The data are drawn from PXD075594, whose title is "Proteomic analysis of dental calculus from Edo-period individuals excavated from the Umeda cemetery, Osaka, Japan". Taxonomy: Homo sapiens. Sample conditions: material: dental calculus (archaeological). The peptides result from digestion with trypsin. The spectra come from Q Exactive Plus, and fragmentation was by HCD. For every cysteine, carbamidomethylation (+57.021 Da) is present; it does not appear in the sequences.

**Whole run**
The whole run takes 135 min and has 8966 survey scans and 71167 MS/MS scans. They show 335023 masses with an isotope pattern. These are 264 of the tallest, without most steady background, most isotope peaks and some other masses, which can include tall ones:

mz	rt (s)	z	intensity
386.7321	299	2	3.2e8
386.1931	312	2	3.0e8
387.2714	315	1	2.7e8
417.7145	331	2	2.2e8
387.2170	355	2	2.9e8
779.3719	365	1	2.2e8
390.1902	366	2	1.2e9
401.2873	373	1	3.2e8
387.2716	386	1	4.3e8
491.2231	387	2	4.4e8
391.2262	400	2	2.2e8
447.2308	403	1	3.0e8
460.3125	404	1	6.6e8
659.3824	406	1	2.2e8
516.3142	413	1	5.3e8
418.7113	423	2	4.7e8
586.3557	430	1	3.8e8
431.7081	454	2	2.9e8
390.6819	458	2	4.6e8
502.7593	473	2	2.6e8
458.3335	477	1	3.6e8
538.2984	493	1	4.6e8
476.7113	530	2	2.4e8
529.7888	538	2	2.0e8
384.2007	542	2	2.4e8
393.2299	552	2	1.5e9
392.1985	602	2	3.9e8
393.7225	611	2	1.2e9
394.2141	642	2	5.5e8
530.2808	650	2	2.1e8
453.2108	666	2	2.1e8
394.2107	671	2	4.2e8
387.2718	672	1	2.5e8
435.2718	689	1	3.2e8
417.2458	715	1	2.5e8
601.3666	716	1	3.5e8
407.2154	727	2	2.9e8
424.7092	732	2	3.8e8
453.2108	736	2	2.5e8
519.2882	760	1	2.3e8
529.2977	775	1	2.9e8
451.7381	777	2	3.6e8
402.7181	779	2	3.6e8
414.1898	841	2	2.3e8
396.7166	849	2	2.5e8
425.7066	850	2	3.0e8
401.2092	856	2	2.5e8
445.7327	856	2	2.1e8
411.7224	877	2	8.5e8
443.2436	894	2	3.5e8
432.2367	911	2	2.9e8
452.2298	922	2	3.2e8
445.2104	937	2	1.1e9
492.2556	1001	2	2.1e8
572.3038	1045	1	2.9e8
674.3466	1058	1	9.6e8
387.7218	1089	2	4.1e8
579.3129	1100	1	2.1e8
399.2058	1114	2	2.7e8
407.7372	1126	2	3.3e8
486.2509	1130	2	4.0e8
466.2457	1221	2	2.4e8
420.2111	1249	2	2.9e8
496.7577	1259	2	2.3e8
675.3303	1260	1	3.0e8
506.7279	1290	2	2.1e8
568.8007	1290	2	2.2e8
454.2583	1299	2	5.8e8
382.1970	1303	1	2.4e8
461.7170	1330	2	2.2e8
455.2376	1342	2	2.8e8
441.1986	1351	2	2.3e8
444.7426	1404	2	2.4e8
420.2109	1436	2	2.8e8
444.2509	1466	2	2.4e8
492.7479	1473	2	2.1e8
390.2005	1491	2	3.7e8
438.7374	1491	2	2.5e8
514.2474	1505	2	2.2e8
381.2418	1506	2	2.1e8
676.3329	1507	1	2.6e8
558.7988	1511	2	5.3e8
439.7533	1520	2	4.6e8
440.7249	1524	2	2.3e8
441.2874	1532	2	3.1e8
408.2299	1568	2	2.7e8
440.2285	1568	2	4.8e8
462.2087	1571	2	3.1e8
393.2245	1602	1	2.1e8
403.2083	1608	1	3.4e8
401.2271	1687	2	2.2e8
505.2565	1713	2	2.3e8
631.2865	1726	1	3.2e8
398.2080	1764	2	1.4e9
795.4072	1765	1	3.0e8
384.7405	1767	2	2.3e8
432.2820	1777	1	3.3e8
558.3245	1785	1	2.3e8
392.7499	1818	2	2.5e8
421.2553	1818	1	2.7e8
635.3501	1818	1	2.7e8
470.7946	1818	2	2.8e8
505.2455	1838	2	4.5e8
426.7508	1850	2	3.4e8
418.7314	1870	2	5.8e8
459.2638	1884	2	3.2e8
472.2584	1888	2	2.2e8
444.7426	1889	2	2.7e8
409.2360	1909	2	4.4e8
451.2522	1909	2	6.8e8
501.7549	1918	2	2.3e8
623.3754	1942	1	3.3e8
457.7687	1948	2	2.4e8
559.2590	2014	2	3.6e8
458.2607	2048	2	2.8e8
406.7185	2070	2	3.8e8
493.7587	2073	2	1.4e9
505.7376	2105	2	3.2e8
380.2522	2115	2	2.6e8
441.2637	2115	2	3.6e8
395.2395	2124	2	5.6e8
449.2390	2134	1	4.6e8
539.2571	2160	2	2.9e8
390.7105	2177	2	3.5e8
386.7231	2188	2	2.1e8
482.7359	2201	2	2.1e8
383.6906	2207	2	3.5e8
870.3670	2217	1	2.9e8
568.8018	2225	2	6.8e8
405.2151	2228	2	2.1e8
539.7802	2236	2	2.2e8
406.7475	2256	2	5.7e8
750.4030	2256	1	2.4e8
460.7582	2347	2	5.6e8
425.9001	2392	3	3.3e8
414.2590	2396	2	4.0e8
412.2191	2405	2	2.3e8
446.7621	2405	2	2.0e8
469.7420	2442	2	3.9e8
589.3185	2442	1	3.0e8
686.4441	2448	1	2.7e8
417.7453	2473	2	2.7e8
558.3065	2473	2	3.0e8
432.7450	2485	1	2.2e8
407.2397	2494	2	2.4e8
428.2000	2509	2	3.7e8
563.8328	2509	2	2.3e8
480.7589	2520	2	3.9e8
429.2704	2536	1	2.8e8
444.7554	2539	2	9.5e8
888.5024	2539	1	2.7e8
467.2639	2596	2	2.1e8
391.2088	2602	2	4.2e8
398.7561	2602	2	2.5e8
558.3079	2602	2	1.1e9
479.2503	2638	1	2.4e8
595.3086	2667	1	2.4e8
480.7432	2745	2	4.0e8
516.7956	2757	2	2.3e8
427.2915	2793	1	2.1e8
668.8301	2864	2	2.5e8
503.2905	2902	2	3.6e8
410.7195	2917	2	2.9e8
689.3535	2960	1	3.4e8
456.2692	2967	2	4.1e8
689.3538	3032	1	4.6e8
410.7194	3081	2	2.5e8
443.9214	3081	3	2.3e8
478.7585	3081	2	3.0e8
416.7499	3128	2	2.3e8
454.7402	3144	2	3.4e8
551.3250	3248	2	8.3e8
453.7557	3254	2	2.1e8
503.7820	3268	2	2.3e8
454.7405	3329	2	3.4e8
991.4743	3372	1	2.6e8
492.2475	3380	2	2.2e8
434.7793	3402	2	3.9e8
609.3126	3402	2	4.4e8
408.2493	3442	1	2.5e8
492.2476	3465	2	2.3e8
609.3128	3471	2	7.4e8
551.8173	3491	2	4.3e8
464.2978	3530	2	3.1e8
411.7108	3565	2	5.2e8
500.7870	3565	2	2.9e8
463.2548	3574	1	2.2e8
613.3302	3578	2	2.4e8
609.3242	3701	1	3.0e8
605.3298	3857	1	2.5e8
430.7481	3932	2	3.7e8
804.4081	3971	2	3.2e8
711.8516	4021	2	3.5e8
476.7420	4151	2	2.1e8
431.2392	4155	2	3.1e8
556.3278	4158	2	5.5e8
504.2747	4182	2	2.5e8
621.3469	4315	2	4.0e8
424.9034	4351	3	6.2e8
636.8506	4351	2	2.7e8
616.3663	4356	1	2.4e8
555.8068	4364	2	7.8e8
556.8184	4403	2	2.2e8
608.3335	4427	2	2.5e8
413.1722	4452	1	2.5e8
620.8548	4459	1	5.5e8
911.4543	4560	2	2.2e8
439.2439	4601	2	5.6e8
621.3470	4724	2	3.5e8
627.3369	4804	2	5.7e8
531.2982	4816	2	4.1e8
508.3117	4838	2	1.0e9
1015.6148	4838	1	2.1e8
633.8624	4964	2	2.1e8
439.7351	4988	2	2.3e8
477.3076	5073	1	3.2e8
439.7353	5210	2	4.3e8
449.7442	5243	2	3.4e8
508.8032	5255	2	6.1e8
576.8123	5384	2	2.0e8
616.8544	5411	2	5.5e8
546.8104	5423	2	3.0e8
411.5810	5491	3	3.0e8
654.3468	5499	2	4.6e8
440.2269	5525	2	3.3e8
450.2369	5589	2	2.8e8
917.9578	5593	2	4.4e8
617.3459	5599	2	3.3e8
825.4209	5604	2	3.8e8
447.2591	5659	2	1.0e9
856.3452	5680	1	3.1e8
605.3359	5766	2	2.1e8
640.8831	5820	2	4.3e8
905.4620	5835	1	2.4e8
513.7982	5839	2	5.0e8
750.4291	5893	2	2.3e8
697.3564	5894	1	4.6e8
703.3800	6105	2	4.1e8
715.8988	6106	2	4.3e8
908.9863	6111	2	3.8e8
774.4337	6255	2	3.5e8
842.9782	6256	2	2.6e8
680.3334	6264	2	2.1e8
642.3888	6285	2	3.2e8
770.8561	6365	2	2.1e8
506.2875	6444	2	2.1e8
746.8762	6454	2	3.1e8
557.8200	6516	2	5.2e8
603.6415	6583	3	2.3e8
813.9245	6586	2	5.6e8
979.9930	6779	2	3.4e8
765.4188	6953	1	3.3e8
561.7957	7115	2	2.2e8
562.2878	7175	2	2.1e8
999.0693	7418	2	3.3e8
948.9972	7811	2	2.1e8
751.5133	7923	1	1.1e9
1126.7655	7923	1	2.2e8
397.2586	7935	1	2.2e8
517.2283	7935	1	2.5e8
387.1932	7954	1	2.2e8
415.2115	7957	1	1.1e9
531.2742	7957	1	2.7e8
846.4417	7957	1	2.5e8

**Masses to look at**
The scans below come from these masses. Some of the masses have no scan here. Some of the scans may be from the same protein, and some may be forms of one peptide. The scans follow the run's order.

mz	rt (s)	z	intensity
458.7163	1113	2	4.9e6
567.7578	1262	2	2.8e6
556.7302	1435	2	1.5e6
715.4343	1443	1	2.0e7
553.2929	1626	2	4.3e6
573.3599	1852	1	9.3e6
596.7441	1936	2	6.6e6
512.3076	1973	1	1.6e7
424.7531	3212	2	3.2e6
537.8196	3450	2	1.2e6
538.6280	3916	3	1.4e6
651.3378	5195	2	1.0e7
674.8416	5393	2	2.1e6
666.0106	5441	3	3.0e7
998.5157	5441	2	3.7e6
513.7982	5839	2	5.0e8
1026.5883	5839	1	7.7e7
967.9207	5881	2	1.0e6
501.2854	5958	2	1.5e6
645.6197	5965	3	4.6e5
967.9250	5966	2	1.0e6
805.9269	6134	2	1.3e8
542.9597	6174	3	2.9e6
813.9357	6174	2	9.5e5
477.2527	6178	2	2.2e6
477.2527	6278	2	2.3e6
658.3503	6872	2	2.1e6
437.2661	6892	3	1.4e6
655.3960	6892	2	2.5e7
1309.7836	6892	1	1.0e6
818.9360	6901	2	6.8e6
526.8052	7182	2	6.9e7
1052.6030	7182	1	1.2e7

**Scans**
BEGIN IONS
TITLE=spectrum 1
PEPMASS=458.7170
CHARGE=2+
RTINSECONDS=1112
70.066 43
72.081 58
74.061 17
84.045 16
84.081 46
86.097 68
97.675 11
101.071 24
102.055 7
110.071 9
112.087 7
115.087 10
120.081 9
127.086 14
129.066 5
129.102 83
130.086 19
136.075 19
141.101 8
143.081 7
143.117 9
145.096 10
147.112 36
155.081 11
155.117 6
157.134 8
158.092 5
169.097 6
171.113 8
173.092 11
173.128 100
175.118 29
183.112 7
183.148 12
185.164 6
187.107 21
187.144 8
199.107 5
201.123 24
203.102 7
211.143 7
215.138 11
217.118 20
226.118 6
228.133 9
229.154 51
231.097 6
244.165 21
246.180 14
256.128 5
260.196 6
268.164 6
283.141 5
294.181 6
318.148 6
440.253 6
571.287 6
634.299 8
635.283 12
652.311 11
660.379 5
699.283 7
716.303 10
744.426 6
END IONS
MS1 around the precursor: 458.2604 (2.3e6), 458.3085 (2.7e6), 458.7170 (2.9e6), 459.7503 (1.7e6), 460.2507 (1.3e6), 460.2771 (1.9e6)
Candidate: TVQM[Oxidation]M[Oxidation]FK (fairly confident)
Peaks accounted for: 72.081 [immonium V]; 74.061 [a1]; 84.045 [immonium Q-NH3]; 84.081 [immonium K-NH3]; 101.071 [immonium Q]; 120.081 [immonium F]; 129.102 [y1-H2O]; 130.086 [y1-NH3]; 147.112 [y1]; 173.128 [a2]; 183.112 [b2-H2O]; 201.123 [b2]; 294.181 [y2]; 652.311 [y5-CH4SO]; 699.283 [y5-NH3]; 716.303 [y5]

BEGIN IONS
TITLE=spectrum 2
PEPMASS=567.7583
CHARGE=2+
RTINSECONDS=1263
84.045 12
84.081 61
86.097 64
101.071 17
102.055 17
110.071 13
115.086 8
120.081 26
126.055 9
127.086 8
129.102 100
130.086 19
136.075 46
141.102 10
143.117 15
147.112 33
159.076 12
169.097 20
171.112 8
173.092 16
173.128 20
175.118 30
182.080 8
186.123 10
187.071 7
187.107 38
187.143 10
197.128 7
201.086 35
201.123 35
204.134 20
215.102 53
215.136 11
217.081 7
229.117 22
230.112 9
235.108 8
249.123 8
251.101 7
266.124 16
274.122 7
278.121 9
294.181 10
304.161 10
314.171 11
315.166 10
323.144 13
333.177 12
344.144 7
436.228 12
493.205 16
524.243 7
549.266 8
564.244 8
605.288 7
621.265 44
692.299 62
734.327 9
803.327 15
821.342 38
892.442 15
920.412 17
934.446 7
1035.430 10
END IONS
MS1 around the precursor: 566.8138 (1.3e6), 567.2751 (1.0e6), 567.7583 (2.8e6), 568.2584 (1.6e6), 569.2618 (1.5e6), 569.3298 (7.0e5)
Candidate: VDVQ[Deamidated]AGACEGK (confident)
Peaks accounted for: 84.045 [immonium E-H2O]; 84.081 [immonium K-NH3]; 102.055 [immonium E]; 129.102 [y1-H2O]; 130.086 [y1-NH3]; 147.112 [y1]; 186.123 [y2-H2O]; 187.107 [a2]; 204.134 [y2]; 215.102 [b2]; 314.171 [b3]; 315.166 [y3-H2O]; 333.177 [y3]; 344.144 [int. DVQ[Deamidated]]; 493.205 [y4]; 564.244 [y5]; 621.265 [y6]; 692.299 [y7]; 803.327 [y8-H2O]; 821.342 [y8]; 920.412 [y9]; 1035.430 [y10]

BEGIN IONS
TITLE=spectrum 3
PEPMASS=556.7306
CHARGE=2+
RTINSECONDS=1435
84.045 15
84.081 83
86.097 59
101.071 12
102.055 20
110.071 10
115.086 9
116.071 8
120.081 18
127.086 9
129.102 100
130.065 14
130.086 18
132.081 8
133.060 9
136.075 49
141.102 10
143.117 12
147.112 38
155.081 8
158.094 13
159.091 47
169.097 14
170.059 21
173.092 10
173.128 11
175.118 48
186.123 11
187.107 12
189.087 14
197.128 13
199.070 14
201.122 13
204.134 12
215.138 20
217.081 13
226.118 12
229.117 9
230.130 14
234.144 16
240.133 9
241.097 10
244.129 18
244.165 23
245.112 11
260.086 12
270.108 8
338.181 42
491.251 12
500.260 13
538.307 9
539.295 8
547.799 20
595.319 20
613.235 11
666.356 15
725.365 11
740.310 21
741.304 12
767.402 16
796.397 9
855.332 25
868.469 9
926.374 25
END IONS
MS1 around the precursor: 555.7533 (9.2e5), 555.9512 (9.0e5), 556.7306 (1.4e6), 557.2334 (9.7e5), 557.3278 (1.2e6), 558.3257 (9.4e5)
Candidate: WANQCN[Deamidated]YR (fairly confident)
Peaks accounted for: 84.045 [immonium Q-NH3]; 101.071 [immonium Q]; 136.075 [immonium Y]; 158.094 [y1-NH3]; 159.091 [immonium W]; 175.118 [y1]; 230.130 [a2]; 338.181 [y2]; 613.235 [y4]; 741.304 [y5]; 855.332 [y6]; 926.374 [y7]

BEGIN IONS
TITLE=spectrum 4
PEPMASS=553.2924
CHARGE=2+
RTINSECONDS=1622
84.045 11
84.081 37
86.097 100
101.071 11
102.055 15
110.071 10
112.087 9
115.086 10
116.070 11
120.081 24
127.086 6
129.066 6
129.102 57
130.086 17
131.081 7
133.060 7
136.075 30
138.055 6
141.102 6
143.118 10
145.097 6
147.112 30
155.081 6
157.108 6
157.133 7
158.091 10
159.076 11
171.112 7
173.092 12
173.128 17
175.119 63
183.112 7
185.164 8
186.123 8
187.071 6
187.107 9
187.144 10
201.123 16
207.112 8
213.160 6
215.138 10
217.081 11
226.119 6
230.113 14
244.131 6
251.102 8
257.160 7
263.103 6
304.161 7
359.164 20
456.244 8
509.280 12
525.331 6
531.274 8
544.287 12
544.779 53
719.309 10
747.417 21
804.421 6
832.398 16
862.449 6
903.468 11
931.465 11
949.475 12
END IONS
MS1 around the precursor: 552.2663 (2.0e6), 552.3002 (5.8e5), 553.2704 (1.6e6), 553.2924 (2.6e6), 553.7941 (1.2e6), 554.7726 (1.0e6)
Candidate: RSN[Deamidated]VCTLVR (confident)
Peaks accounted for: 86.097 [immonium L/I]; 112.087 [immonium R-NH3]; 157.108 [y1-H2O]; 158.091 [y1-NH3]; 175.119 [y1]; 257.160 [y2-NH3]; 359.164 [b3]; 544.287 [prec-H2O^2+]; 544.779 [prec-NH3^2+]; 719.309 [b6]; 747.417 [y6]; 832.398 [b7]; 862.449 [y7]; 903.468 [a8]; 931.465 [b8]; 949.475 [y8]

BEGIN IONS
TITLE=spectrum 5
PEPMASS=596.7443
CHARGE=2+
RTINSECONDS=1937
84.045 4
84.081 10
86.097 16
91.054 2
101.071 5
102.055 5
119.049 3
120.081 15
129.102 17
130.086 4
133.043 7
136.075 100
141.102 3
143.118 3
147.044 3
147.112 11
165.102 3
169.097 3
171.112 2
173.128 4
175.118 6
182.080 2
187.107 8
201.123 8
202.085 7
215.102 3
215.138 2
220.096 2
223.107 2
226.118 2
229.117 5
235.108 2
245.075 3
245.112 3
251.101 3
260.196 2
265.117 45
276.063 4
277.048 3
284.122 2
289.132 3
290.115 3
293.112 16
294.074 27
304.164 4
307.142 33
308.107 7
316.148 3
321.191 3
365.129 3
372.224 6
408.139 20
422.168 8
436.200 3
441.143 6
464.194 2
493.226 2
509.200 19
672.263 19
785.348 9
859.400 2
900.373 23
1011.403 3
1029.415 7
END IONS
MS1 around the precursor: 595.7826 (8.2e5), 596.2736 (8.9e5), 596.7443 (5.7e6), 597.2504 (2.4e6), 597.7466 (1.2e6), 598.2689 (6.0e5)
Candidate: YEDLYSN[Deamidated]CK (confident)
Peaks accounted for: 84.045 [immonium E-H2O]; 84.081 [immonium K-NH3]; 86.097 [immonium L/I]; 102.055 [immonium E]; 129.102 [y1-H2O]; 130.086 [y1-NH3]; 133.043 [immonium C(cam)]; 136.075 [immonium Y]; 147.112 [y1]; 201.123 [int. DL-CO]; 223.107 [int. YS-CO]; 229.117 [int. DL]; 245.075 [int. ED]; 251.101 [int. YS]; 265.117 [a2]; 276.063 [int. N[Deamidated]C]; 289.132 [y2-H2O]; 290.115 [y2-NH3]; 293.112 [b2]; 307.142 [y2]; 408.139 [b3]; 422.168 [y3]; 509.200 [y4]; 672.263 [y5]; 785.348 [y6]; 900.373 [y7]; 1011.403 [y8-H2O]; 1029.415 [y8]

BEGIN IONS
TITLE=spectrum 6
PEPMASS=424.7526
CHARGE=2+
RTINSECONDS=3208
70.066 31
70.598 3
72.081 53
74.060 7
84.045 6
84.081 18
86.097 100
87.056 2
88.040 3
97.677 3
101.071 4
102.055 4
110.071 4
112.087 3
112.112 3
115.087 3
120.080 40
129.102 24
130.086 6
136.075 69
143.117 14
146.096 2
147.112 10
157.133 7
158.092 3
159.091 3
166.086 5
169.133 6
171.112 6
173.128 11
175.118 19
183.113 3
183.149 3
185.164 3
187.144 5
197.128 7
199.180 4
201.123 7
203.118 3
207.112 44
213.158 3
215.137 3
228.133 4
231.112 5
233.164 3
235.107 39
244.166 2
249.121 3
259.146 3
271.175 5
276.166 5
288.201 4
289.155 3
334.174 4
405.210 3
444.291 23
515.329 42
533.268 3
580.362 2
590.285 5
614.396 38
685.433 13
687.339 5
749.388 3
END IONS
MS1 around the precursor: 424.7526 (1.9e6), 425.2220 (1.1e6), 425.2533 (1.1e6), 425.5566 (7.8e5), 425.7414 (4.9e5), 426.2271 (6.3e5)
Candidate: SFVAGVIR (fairly confident)
Peaks accounted for: 72.081 [immonium V]; 86.097 [immonium L/I]; 112.087 [immonium R-NH3]; 120.080 [immonium F]; 143.117 [int. VA-CO]; 158.092 [y1-NH3]; 171.112 [int. VA]; 175.118 [y1]; 185.164 [int. VI-CO]; 207.112 [a2]; 213.158 [int. VI]; 228.133 [int. VAG]; 235.107 [b2]; 271.175 [y2-NH3]; 288.201 [y2]; 334.174 [b3]; 405.210 [b4]; 444.291 [y4]; 515.329 [y5]; 614.396 [y6]

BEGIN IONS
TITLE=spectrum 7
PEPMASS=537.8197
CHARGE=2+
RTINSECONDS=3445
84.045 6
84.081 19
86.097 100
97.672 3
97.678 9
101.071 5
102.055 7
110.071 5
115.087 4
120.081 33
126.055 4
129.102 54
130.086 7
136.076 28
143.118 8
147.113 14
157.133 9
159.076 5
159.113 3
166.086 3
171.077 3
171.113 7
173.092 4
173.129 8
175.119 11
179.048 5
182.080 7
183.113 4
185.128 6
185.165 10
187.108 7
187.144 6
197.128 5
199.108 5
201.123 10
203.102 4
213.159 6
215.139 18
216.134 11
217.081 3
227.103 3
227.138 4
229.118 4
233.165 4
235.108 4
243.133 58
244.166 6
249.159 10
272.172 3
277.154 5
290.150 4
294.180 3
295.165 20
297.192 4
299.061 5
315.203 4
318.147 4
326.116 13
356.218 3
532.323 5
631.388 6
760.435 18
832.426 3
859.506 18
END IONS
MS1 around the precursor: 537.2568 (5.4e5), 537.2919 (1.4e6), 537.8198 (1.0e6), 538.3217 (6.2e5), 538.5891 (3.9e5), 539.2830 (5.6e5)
Candidate: SKVQ[Deamidated]VFLPR (confident)
Peaks accounted for: 84.081 [immonium K-NH3]; 86.097 [immonium L/I]; 120.081 [immonium F]; 175.119 [y1]; 199.108 [b2-NH3]; 216.134 [b2]; 272.172 [y2]; 297.192 [b3-H2O]; 315.203 [b3]; 532.323 [y4]; 631.388 [y5]; 760.435 [y6]; 859.506 [y7]

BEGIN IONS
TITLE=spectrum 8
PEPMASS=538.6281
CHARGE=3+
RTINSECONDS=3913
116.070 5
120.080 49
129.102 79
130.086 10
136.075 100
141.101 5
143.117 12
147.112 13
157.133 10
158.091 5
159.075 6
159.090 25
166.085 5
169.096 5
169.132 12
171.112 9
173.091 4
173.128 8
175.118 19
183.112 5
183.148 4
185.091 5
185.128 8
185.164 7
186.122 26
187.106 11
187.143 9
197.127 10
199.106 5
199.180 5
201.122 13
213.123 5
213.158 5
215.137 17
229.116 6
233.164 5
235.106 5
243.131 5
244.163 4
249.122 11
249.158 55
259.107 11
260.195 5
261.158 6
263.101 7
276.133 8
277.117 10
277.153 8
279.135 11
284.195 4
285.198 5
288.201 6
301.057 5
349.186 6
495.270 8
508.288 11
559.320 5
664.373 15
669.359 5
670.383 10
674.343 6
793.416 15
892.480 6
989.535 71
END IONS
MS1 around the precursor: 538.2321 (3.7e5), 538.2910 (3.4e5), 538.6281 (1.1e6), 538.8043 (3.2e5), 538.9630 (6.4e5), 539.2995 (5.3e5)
Candidate: YIYGKPVQ[Deamidated]GVAYVR (confident)
Peaks accounted for: 136.075 [immonium Y]; 158.091 [y1-NH3]; 175.118 [y1]; 249.158 [a2]; 277.153 [b2]; 349.186 [int. YGK]; 495.270 [y9^2+]; 508.288 [y4]; 559.320 [y10^2+]; 664.373 [y6]; 669.359 [y12^2+]; 793.416 [y7]; 892.480 [y8]; 989.535 [y9]

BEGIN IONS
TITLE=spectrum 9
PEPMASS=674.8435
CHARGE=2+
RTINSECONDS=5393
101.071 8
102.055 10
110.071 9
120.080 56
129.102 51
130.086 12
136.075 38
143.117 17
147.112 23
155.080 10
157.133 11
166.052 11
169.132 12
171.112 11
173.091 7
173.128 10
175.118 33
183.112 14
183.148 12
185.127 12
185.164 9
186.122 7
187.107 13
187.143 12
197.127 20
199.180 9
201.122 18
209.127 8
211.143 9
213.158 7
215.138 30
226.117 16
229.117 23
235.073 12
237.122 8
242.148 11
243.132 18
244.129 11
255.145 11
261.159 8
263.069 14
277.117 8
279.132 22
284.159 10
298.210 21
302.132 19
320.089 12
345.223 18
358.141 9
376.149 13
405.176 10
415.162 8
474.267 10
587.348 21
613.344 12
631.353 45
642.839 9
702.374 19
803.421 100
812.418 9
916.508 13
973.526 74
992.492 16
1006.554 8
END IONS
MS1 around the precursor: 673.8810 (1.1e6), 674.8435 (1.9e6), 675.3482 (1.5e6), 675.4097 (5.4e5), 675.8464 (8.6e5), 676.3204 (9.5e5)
Candidate: LN[Deamidated]M[Oxidation]GITDLQ[Deamidated]GLR (confident)
Peaks accounted for: 175.118 [y1]; 201.122 [a2]; 229.117 [b2]; 320.089 [int. N[Deamidated]M[Oxidation]G]; 345.223 [y3]; 358.141 [b3-H2O]; 376.149 [b3]; 415.162 [b4-H2O]; 474.267 [y4]; 587.348 [y5]; 642.839 [prec-CH4SO^2+]; 702.374 [y6]; 803.421 [y7]; 916.508 [y8]; 973.526 [y9]

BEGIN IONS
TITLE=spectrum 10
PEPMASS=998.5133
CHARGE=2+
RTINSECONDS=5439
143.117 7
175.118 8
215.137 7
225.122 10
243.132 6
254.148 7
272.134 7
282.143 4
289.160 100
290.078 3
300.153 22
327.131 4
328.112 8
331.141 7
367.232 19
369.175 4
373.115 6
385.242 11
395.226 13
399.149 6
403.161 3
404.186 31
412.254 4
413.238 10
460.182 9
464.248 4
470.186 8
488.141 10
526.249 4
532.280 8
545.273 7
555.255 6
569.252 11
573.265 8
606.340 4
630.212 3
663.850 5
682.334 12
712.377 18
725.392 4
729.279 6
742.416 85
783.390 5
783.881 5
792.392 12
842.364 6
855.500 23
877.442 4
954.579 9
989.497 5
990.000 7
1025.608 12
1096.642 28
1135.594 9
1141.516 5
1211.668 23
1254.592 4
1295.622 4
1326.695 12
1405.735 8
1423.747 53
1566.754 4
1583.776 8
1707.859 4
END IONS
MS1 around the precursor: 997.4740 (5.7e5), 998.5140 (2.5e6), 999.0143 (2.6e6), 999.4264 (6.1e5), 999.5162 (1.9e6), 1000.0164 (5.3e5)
Candidate: ELGICPDDAAVIPIKN[Deamidated]NR (confident)
Peaks accounted for: 175.118 [y1]; 215.137 [a2]; 225.122 [b2-H2O]; 243.132 [b2]; 272.134 [y2-NH3]; 282.143 [b3-H2O]; 289.160 [y2]; 300.153 [b3]; 328.112 [int. PDD]; 331.141 [int. GIC]; 373.115 [int. CPD]; 385.242 [a4]; 395.226 [b4-H2O]; 399.149 [int. PDDA]; 404.186 [y3]; 413.238 [b4]; 470.186 [int. PDDAA]; 488.141 [int. CPDD]; 532.280 [y4]; 545.273 [a5]; 555.255 [b5-H2O]; 569.252 [int. PDDAAV]; 573.265 [b5]; 606.340 [y11^2+]; 663.850 [y12^2+]; 712.377 [y13^2+]; 725.392 [y6-NH3]; 742.416 [y6]; 783.390 [y14-H2O^2+]; 783.881 [y14-NH3^2+]; 792.392 [y14^2+]; 855.500 [y7]; 877.442 [y16^2+]; 989.497 [prec-H2O^2+]; 990.000 [prec-NH3^2+]; 1025.608 [y9]; 1096.642 [y10]; 1141.516 [b11]; 1211.668 [y11]; 1254.592 [b12]; 1326.695 [y12]; 1405.735 [y13-H2O]; 1423.747 [y13]; 1566.754 [y14-NH3]; 1583.776 [y14]; 1707.859 [b16]

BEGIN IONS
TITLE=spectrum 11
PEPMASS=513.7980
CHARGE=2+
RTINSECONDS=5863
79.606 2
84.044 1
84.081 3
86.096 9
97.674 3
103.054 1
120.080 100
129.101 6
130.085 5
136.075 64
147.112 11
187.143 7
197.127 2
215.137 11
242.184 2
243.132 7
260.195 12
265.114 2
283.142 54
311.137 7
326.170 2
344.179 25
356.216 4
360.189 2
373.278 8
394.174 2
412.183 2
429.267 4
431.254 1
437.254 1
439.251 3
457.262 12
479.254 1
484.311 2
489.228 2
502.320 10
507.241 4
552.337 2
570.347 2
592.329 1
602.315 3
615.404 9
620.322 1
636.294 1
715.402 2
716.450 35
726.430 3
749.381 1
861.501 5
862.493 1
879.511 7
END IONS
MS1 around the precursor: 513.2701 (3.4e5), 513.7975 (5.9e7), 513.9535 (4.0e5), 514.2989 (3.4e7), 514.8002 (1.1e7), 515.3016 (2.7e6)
Candidate: FYTIEILK (confident)
Peaks accounted for: 84.044 [immonium E-H2O]; 84.081 [immonium K-NH3]; 86.096 [immonium L/I]; 120.080 [immonium F]; 129.101 [y1-H2O]; 130.085 [y1-NH3]; 136.075 [immonium Y]; 147.112 [y1]; 187.143 [int. TI-CO]; 197.127 [int. TI-H2O]; 215.137 [int. TI]; 242.184 [y2-H2O]; 243.132 [int. IE]; 260.195 [y2]; 265.114 [int. YT]; 283.142 [a2]; 311.137 [b2]; 326.170 [int. TIE-H2O]; 344.179 [int. TIE]; 356.216 [int. IEI]; 373.278 [y3]; 394.174 [b3-H2O]; 412.183 [b3]; 431.254 [y7-H2O^2+]; 457.262 [int. TIEI]; 484.311 [y4-H2O]; 502.320 [y4]; 507.241 [int. YTIE]; 615.404 [y5]; 636.294 [b5-H2O]; 716.450 [y6]; 749.381 [b6-H2O]; 861.501 [y7-H2O]; 862.493 [y7-NH3]; 879.511 [y7]

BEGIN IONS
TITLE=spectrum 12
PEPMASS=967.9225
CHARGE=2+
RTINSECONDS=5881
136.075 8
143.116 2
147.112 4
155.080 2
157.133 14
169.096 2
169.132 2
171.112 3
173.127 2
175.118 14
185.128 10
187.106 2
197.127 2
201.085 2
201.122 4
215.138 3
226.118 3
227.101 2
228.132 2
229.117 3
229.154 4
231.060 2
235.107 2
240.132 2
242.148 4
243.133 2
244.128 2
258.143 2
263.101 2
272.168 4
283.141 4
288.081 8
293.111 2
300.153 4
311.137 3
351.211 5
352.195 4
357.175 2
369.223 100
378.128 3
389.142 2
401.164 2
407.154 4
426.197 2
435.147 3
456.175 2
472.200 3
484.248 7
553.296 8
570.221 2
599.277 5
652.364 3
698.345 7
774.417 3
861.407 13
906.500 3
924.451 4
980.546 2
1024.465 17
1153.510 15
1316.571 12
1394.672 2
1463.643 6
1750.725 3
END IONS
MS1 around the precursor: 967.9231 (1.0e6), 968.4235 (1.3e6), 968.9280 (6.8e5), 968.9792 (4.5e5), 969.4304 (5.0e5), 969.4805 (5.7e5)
Candidate: ALGN[Deamidated]N[Deamidated]FYEYYVDDPPR (confident)
Peaks accounted for: 136.075 [immonium Y]; 143.116 [int. LG-CO]; 157.133 [a2]; 171.112 [int. LG]; 175.118 [y1]; 185.128 [b2]; 231.060 [int. N[Deamidated]N[Deamidated]]; 235.107 [int. N[Deamidated]F-CO]; 242.148 [b3]; 263.101 [int. N[Deamidated]F]; 272.168 [y2]; 283.141 [int. FY-CO]; 288.081 [int. GN[Deamidated]N[Deamidated]]; 293.111 [int. YE]; 311.137 [int. FY]; 351.211 [y3-H2O]; 352.195 [y3-NH3]; 357.175 [b4]; 369.223 [y3]; 378.128 [int. N[Deamidated]N[Deamidated]F]; 401.164 [int. LGN[Deamidated]N[Deamidated]]; 426.197 [int. YYV]; 435.147 [int. GN[Deamidated]N[Deamidated]F]; 456.175 [int. YEY]; 472.200 [b5]; 484.248 [y4]; 599.277 [y5]; 698.345 [y6]; 861.407 [y7]; 1024.465 [y8]; 1153.510 [y9]; 1316.571 [y10]; 1463.643 [y11]; 1750.725 [y14]

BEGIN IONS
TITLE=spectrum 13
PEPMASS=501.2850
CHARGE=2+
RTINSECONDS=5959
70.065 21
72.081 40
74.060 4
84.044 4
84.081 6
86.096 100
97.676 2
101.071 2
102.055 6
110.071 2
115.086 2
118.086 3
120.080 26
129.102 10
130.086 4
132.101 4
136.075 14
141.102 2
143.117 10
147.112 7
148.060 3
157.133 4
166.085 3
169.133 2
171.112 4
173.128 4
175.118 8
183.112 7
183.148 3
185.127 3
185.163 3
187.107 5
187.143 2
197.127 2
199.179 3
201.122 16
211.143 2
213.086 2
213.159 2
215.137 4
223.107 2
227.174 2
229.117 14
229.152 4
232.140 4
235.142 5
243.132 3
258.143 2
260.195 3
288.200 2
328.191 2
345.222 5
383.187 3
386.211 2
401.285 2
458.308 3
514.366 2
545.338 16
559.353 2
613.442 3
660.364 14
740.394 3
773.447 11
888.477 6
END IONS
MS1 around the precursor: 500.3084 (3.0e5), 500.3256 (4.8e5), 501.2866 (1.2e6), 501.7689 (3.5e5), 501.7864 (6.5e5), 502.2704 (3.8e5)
Candidate: LN[Deamidated]LDSIIGR (confident)
Peaks accounted for: 86.096 [immonium L/I]; 143.117 [int. IG-CO]; 171.112 [int. IG]; 175.118 [y1]; 199.179 [int. II-CO]; 201.122 [a2]; 227.174 [int. II]; 229.117 [b2]; 232.140 [y2]; 345.222 [y3]; 458.308 [y4]; 545.338 [y5]; 660.364 [y6]; 773.447 [y7]; 888.477 [y8]

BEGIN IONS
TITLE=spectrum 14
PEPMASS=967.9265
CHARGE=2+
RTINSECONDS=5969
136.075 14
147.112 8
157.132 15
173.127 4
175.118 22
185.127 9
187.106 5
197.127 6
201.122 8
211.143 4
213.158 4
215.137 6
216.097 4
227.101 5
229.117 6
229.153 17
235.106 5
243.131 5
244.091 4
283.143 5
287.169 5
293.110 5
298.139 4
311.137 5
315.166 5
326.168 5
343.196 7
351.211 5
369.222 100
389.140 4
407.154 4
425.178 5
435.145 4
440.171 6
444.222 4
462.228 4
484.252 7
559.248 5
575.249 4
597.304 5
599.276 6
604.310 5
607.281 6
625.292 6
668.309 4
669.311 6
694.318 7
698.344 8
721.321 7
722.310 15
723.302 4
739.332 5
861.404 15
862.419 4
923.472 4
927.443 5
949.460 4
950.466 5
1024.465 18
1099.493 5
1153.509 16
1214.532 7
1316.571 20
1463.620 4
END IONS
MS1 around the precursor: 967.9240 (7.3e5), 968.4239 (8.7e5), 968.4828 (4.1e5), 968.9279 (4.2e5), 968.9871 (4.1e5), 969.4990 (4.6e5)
The same precursor as scan 12. The peaks in common include scan 12's y3, y4, y5, y6, y7, y8, y9 and y10.
Candidate: ALGN[Deamidated]N[Deamidated]FYEYYVDDPPR (fairly confident)
Peaks accounted for: 136.075 [immonium Y]; 157.132 [a2]; 175.118 [y1]; 185.127 [b2]; 283.143 [int. FY-CO]; 293.110 [int. YE]; 311.137 [int. FY]; 351.211 [y3-H2O]; 369.222 [y3]; 435.145 [int. GN[Deamidated]N[Deamidated]F]; 484.252 [y4]; 599.276 [y5]; 698.344 [y6]; 861.404 [y7]; 1024.465 [y8]; 1153.509 [y9]; 1316.571 [y10]

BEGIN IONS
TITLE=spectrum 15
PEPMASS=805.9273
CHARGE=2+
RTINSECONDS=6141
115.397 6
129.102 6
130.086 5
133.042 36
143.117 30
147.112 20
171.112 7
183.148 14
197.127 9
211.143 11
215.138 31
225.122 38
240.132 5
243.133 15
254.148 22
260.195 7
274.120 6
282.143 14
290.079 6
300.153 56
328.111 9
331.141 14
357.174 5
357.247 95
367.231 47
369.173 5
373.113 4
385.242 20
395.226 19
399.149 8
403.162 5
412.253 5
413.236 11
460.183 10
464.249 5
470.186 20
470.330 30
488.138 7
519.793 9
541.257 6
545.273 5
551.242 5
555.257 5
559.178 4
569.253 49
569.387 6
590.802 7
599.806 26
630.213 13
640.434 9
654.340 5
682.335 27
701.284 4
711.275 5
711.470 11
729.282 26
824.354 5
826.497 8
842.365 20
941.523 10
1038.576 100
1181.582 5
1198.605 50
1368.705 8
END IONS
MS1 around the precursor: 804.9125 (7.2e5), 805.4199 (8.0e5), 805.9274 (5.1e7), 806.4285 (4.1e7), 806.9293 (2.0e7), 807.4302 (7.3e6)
Against scan 10, the neutral mass is about 385.17 Da lighter. Shared peaks include scan 10's b2, b3 and b4. Shifted by that mass: scan 10's y4 to 147.112 (y1 here), y6 to 357.247 (y3 here), y7 to 470.330 (y4 here), y9 to 640.434 (y6 here), y10 to 711.470 (y7 here).
Candidate: ELGICPDDAAVIPIK (confident)
Peaks accounted for: 129.102 [y1-H2O]; 130.086 [y1-NH3]; 133.042 [immonium C(cam)]; 143.117 [int. LG-CO]; 147.112 [y1]; 171.112 [int. LG]; 183.148 [int. IP-CO]; 211.143 [int. IP]; 215.138 [a2]; 225.122 [b2-H2O]; 243.133 [b2]; 260.195 [y2]; 274.120 [int. IC]; 282.143 [b3-H2O]; 300.153 [b3]; 328.111 [int. PDD]; 331.141 [int. GIC]; 357.174 [int. DAAV]; 357.247 [y3]; 373.113 [int. CPD]; 385.242 [a4]; 395.226 [b4-H2O]; 399.149 [int. PDDA]; 413.236 [b4]; 470.186 [int. PDDAA]; 470.330 [y4]; 488.138 [int. CPDD]; 519.793 [y10^2+]; 555.257 [b5-H2O]; 569.253 [int. PDDAAV]; 590.802 [y11-H2O^2+]; 599.806 [y11^2+]; 640.434 [y6]; 711.470 [y7]; 826.497 [y8]; 941.523 [y9]; 1038.576 [y10]; 1181.582 [y11-NH3]; 1198.605 [y11]; 1368.705 [y13]

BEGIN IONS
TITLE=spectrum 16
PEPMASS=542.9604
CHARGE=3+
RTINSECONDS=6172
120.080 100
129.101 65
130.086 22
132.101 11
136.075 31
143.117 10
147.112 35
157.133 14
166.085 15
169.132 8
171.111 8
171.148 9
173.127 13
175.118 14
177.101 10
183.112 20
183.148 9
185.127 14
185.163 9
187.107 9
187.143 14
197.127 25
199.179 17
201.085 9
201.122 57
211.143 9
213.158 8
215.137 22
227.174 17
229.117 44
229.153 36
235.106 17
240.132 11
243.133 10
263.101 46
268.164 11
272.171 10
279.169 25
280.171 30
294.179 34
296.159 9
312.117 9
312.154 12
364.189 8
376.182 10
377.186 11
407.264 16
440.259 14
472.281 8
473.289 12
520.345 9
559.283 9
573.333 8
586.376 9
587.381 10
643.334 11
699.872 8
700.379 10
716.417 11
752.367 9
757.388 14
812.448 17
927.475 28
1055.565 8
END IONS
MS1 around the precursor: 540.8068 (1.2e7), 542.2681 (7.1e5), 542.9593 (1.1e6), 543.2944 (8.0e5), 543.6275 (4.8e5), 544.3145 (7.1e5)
Candidate: LDLTEKDYEILFK (confident)
Peaks accounted for: 120.080 [immonium F]; 129.101 [y1-H2O]; 130.086 [y1-NH3]; 136.075 [immonium Y]; 147.112 [y1]; 201.122 [a2]; 229.117 [b2]; 294.179 [y2]; 407.264 [y3]; 520.345 [y4]; 643.334 [y10^2+]; 699.872 [y11^2+]; 700.379 [b6]; 757.388 [y12^2+]; 812.448 [y6]; 927.475 [y7]; 1055.565 [y8]

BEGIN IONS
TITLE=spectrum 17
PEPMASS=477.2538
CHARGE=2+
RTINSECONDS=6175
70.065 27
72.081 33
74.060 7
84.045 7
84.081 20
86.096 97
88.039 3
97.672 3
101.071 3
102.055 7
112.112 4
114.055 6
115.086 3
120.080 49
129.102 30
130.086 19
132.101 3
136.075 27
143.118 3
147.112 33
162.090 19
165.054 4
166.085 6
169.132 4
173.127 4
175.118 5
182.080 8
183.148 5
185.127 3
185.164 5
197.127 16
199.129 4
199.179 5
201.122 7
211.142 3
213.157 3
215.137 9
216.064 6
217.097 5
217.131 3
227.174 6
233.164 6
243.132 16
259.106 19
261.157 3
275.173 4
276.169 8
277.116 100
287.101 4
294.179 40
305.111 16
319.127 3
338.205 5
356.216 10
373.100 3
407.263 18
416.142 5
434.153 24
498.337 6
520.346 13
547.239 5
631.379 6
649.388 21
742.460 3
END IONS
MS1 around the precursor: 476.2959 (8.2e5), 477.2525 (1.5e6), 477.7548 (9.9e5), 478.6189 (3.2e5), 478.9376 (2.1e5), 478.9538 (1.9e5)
Relative to scan 16, the neutral mass is about 673.37 Da lighter. Shared peaks include that scan's y1, y2, y3 and y4.
Candidate: [Delta:H(2)C(2)]-DYEILFK (leaning)
Peaks accounted for: 84.045 [immonium E-H2O]; 84.081 [immonium K-NH3]; 86.096 [immonium L/I]; 88.039 [immonium D]; 102.055 [immonium E]; 114.055 [a1]; 120.080 [immonium F]; 129.102 [y1-H2O]; 130.086 [y1-NH3]; 136.075 [immonium Y]; 147.112 [y1]; 199.179 [int. IL-CO]; 215.137 [int. EI-CO]; 227.174 [int. IL]; 233.164 [int. LF-CO]; 243.132 [int. EI]; 261.157 [int. LF]; 276.169 [y2-H2O]; 277.116 [a2]; 287.101 [b2-H2O]; 294.179 [y2]; 305.111 [b2]; 338.205 [int. EIL-H2O]; 356.216 [int. EIL]; 407.263 [y3]; 416.142 [b3-H2O]; 434.153 [b3]; 520.346 [y4]; 547.239 [b4]; 631.379 [y5-H2O]; 649.388 [y5]

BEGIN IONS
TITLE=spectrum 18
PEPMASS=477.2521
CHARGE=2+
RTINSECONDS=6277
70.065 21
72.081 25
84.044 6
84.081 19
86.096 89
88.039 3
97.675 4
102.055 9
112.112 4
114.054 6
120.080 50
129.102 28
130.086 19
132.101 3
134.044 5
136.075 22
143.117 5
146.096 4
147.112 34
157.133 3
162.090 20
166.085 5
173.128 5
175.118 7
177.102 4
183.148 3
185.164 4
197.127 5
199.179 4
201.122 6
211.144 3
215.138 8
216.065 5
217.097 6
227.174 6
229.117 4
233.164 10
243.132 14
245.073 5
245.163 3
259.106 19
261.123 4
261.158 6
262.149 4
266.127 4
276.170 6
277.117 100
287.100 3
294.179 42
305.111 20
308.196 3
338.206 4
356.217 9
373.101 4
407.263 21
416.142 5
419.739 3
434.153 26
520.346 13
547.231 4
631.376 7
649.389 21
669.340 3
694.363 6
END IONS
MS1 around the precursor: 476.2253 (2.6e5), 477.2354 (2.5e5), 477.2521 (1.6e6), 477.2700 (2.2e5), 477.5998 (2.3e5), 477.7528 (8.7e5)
Compared with scan 16, this peptide measures about 673.37 Da lighter. Shared peaks include that scan's y1, y2, y3 and y4.
Candidate: [Delta:H(2)C(2)]-DYEILFK (leaning)
Peaks accounted for: 84.044 [immonium E-H2O]; 84.081 [immonium K-NH3]; 86.096 [immonium L/I]; 88.039 [immonium D]; 102.055 [immonium E]; 114.054 [a1]; 120.080 [immonium F]; 129.102 [y1-H2O]; 130.086 [y1-NH3]; 136.075 [immonium Y]; 147.112 [y1]; 199.179 [int. IL-CO]; 215.138 [int. EI-CO]; 227.174 [int. IL]; 233.164 [int. LF-CO]; 243.132 [int. EI]; 261.158 [int. LF]; 276.170 [y2-H2O]; 277.117 [a2]; 287.100 [b2-H2O]; 294.179 [y2]; 305.111 [b2]; 338.206 [int. EIL-H2O]; 356.217 [int. EIL]; 407.263 [y3]; 416.142 [b3-H2O]; 434.153 [b3]; 520.346 [y4]; 547.231 [b4]; 631.376 [y5-H2O]; 649.389 [y5]

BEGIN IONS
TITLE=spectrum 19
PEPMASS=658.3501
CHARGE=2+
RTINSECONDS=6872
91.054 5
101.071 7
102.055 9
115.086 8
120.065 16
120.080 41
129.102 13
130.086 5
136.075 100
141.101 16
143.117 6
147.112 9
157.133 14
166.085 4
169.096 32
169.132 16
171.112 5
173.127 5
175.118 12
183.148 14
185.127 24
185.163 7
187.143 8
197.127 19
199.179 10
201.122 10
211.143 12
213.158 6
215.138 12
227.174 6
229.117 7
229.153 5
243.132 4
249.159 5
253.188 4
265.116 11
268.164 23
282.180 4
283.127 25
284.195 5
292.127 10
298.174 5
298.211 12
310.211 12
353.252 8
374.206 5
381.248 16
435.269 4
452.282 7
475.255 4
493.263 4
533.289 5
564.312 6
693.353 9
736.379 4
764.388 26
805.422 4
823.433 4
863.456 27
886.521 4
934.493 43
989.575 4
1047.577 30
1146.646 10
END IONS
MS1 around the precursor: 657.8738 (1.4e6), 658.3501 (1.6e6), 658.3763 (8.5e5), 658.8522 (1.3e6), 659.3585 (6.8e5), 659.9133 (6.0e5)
Candidate: ALIYQFSPIYT (confident)
Peaks accounted for: 101.071 [immonium Q]; 102.055 [y1-H2O]; 120.065 [y1]; 120.080 [immonium F]; 136.075 [immonium Y]; 157.133 [a2]; 185.127 [b2]; 265.116 [y2-H2O]; 283.127 [y2]; 298.174 [int. SPI]; 298.211 [b3]; 374.206 [int. PIY]; 475.255 [y4-H2O]; 493.263 [y4]; 805.422 [b7-H2O]; 823.433 [b7]

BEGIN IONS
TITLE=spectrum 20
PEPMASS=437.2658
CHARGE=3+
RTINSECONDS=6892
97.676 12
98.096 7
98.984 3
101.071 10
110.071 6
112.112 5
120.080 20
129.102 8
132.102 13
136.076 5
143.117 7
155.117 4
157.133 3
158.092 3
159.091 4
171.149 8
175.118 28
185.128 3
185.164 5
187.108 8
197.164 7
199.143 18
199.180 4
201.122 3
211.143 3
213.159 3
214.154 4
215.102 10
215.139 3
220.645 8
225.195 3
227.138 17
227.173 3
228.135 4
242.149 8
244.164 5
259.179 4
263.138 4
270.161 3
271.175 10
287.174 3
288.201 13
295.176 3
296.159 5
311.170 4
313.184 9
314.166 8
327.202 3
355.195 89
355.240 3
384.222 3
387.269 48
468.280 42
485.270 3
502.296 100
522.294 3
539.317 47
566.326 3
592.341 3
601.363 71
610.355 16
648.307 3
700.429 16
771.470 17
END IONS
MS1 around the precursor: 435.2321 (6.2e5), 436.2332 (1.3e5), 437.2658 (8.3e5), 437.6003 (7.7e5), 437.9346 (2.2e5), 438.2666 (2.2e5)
Candidate: [Delta:H(2)C(2)]-TVQIAAVVDVIR (fairly confident)
Peaks accounted for: 101.071 [immonium Q]; 157.133 [int. IA-CO]; 158.092 [y1-NH3]; 175.118 [y1]; 185.128 [int. IA]; 185.164 [int. VI-CO]; 187.108 [int. VD-CO]; 199.143 [a2]; 213.159 [int. VI]; 214.154 [int. QI-CO]; 215.102 [int. VD]; 227.138 [b2]; 228.135 [int. VQ]; 242.149 [int. QI]; 271.175 [y2-NH3]; 288.201 [y2]; 313.184 [int. QIA]; 327.202 [a3]; 355.195 [b3]; 384.222 [int. QIAA]; 387.269 [y3]; 468.280 [b4]; 485.270 [y4-NH3]; 502.296 [y4]; 522.294 [b5-NH3]; 539.317 [b5]; 592.341 [b6-H2O]; 601.363 [y5]; 610.355 [b6]; 700.429 [y6]; 771.470 [y7]

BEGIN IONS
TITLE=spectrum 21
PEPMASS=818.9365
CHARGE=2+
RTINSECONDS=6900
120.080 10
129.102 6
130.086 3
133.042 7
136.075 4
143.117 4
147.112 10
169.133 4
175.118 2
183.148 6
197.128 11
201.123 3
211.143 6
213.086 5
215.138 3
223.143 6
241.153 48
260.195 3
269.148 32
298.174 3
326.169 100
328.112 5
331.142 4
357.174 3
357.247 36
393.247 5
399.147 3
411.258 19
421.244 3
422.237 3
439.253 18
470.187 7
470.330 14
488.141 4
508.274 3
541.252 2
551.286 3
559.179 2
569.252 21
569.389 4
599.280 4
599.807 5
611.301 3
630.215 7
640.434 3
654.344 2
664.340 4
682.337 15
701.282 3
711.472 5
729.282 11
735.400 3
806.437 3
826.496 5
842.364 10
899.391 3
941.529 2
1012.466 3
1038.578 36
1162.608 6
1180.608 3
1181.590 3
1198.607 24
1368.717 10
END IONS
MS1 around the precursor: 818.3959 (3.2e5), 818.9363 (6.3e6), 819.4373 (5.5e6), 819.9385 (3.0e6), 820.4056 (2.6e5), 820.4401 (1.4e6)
Compared with scan 15, the neutral mass is about 26.02 Da heavier. Recurring here: that scan's y6, y7, y8, y9, y10, y11, y11^2+ and y13. Shifted by that mass: scan 15's b2 to 269.148, b3 to 326.169, b4 to 439.253.
Candidate: [Delta:H(2)C(2)]-ELGICPDDAAVIPIK (fairly confident)
Peaks accounted for: 129.102 [y1-H2O]; 130.086 [y1-NH3]; 133.042 [immonium C(cam)]; 147.112 [y1]; 183.148 [int. IP-CO]; 211.143 [int. IP]; 213.086 [int. PD]; 241.153 [a2]; 260.195 [y2]; 269.148 [b2]; 298.174 [a3]; 326.169 [b3]; 328.112 [int. PDD]; 331.142 [int. GIC]; 357.174 [int. DAAV]; 357.247 [y3]; 399.147 [int. PDDA]; 411.258 [a4]; 421.244 [b4-H2O]; 439.253 [b4]; 470.187 [int. PDDAA]; 470.330 [y4]; 488.141 [int. CPDD]; 569.252 [int. PDDAAV]; 599.280 [b5]; 599.807 [y11^2+]; 640.434 [y6]; 711.472 [y7]; 826.496 [y8]; 941.529 [y9]; 1038.578 [y10]; 1181.590 [y11-NH3]; 1198.607 [y11]; 1368.717 [y13]

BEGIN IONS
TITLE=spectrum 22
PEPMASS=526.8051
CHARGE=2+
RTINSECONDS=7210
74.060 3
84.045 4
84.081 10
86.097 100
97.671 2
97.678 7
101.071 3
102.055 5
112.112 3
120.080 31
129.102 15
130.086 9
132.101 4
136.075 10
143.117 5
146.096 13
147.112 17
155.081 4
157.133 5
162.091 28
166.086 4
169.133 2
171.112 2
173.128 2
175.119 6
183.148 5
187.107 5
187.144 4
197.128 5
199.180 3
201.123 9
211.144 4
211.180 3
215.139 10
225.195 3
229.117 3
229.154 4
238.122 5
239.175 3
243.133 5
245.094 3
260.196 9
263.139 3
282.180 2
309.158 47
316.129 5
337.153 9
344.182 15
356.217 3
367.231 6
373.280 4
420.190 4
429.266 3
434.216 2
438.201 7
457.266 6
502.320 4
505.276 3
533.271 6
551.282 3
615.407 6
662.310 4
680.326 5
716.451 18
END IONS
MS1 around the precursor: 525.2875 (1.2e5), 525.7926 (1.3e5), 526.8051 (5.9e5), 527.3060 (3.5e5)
Against scan 11, this peptide measures about 26.01 Da heavier. Shared peaks include that scan's y1, y2, y3, y4, y5 and y6. Moved by the same mass: that scan's b2 to 337.153, b3 to 438.201.
Candidate: [Delta:H(2)C(2)]-FYTIEILK (fairly confident)
Peaks accounted for: 74.060 [immonium T]; 84.045 [immonium E-H2O]; 84.081 [immonium K-NH3]; 86.097 [immonium L/I]; 102.055 [immonium E]; 120.080 [immonium F]; 129.102 [y1-H2O]; 130.086 [y1-NH3]; 136.075 [immonium Y]; 146.096 [a1]; 147.112 [y1]; 187.144 [int. TI-CO]; 197.128 [int. TI-H2O]; 215.139 [int. TI]; 243.133 [int. IE]; 260.196 [y2]; 309.158 [a2]; 337.153 [b2]; 344.182 [int. TIE]; 356.217 [int. IEI]; 373.280 [y3]; 420.190 [b3-H2O]; 438.201 [b3]; 457.266 [int. TIEI]; 502.320 [y4]; 533.271 [b4-H2O]; 551.282 [b4]; 615.407 [y5]; 662.310 [b5-H2O]; 680.326 [b5]; 716.451 [y6]

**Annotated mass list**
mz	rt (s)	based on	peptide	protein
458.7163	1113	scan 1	TVQM[Oxidation]M[Oxidation]FK	SERPINB8
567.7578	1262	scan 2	VDVQ[Deamidated]AGACEGK	C4A (or a close relative)
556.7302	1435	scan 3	WANQCN[Deamidated]YR	CRISP3
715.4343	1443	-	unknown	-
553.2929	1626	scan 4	RSN[Deamidated]VCTLVR	ELANE
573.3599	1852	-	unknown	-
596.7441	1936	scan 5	YEDLYSN[Deamidated]CK	CRISP3
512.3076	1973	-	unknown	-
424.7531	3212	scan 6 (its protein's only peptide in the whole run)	SFVAGVIR	MLH1 (rests on one peptide)
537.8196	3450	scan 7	SKVQ[Deamidated]VFLPR	SERPINB8
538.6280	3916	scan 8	YIYGKPVQ[Deamidated]GVAYVR	C4A (or a close relative)
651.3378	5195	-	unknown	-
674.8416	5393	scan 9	LN[Deamidated]M[Oxidation]GITDLQ[Deamidated]GLR	C4A (or a close relative)
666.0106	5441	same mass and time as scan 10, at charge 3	ELGICPDDAAVIPIKN[Deamidated]NR	PIP
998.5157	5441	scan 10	ELGICPDDAAVIPIKN[Deamidated]NR	PIP
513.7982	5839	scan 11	FYTIEILK	PIP
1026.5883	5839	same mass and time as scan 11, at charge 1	FYTIEILK	PIP
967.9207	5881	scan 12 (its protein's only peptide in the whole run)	ALGN[Deamidated]N[Deamidated]FYEYYVDDPPR	GCHFR (rests on one peptide)
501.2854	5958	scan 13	LN[Deamidated]LDSIIGR	PPP1CA
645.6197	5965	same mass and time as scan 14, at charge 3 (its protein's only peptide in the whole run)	ALGN[Deamidated]N[Deamidated]FYEYYVDDPPR	GCHFR (rests on one peptide)
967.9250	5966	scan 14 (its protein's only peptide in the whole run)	ALGN[Deamidated]N[Deamidated]FYEYYVDDPPR	GCHFR (rests on one peptide)
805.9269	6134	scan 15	ELGICPDDAAVIPIK	PIP
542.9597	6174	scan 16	LDLTEKDYEILFK	GGH
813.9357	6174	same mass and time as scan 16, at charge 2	LDLTEKDYEILFK	GGH
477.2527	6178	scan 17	[Delta:H(2)C(2)]-DYEILFK (uncertain)	GGH, if the peptide is right
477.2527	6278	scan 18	[Delta:H(2)C(2)]-DYEILFK (uncertain)	GGH, if the peptide is right
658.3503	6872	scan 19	ALIYQFSPIYT	GGH
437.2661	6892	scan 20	[Delta:H(2)C(2)]-TVQIAAVVDVIR	PIP
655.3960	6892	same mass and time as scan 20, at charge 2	[Delta:H(2)C(2)]-TVQIAAVVDVIR	PIP
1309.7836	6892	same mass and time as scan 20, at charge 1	[Delta:H(2)C(2)]-TVQIAAVVDVIR	PIP
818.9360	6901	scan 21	[Delta:H(2)C(2)]-ELGICPDDAAVIPIK	PIP
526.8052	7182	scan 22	[Delta:H(2)C(2)]-FYTIEILK	PIP
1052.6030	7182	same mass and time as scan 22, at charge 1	[Delta:H(2)C(2)]-FYTIEILK	PIP

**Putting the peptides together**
- Scans 1 and 7: 2 peptides of Serpin B8 (SERPINB8, P50452). These scans cover residues 193-199 and 262-270 of its 374 residues.
- Scans 2, 8 and 9: 3 peptides of Complement C4-A (C4A, P0C0L4). These scans cover residues 270-283, 326-337 and 560-570 of its 1744 residues. Each could also come from a close relative.
- Scans 3 and 5: 2 peptides of Cysteine-rich secretory protein 3 (CRISP3, P54108). These scans cover residues 76-83 and 209-217 of its 245 residues.
- Scans 10, 11, 15, 20, 21 and 22: 4 peptides of Prolactin-inducible protein (PIP, P12273). These scans cover residues 107-144 of its 146 residues.
- Scans 16 and 19: 2 peptides of Gamma-glutamyl hydrolase (GGH, Q92820). These scans cover residues 76-88 and 295-305 of its 318 residues. Scans 17 and 18 may belong here too.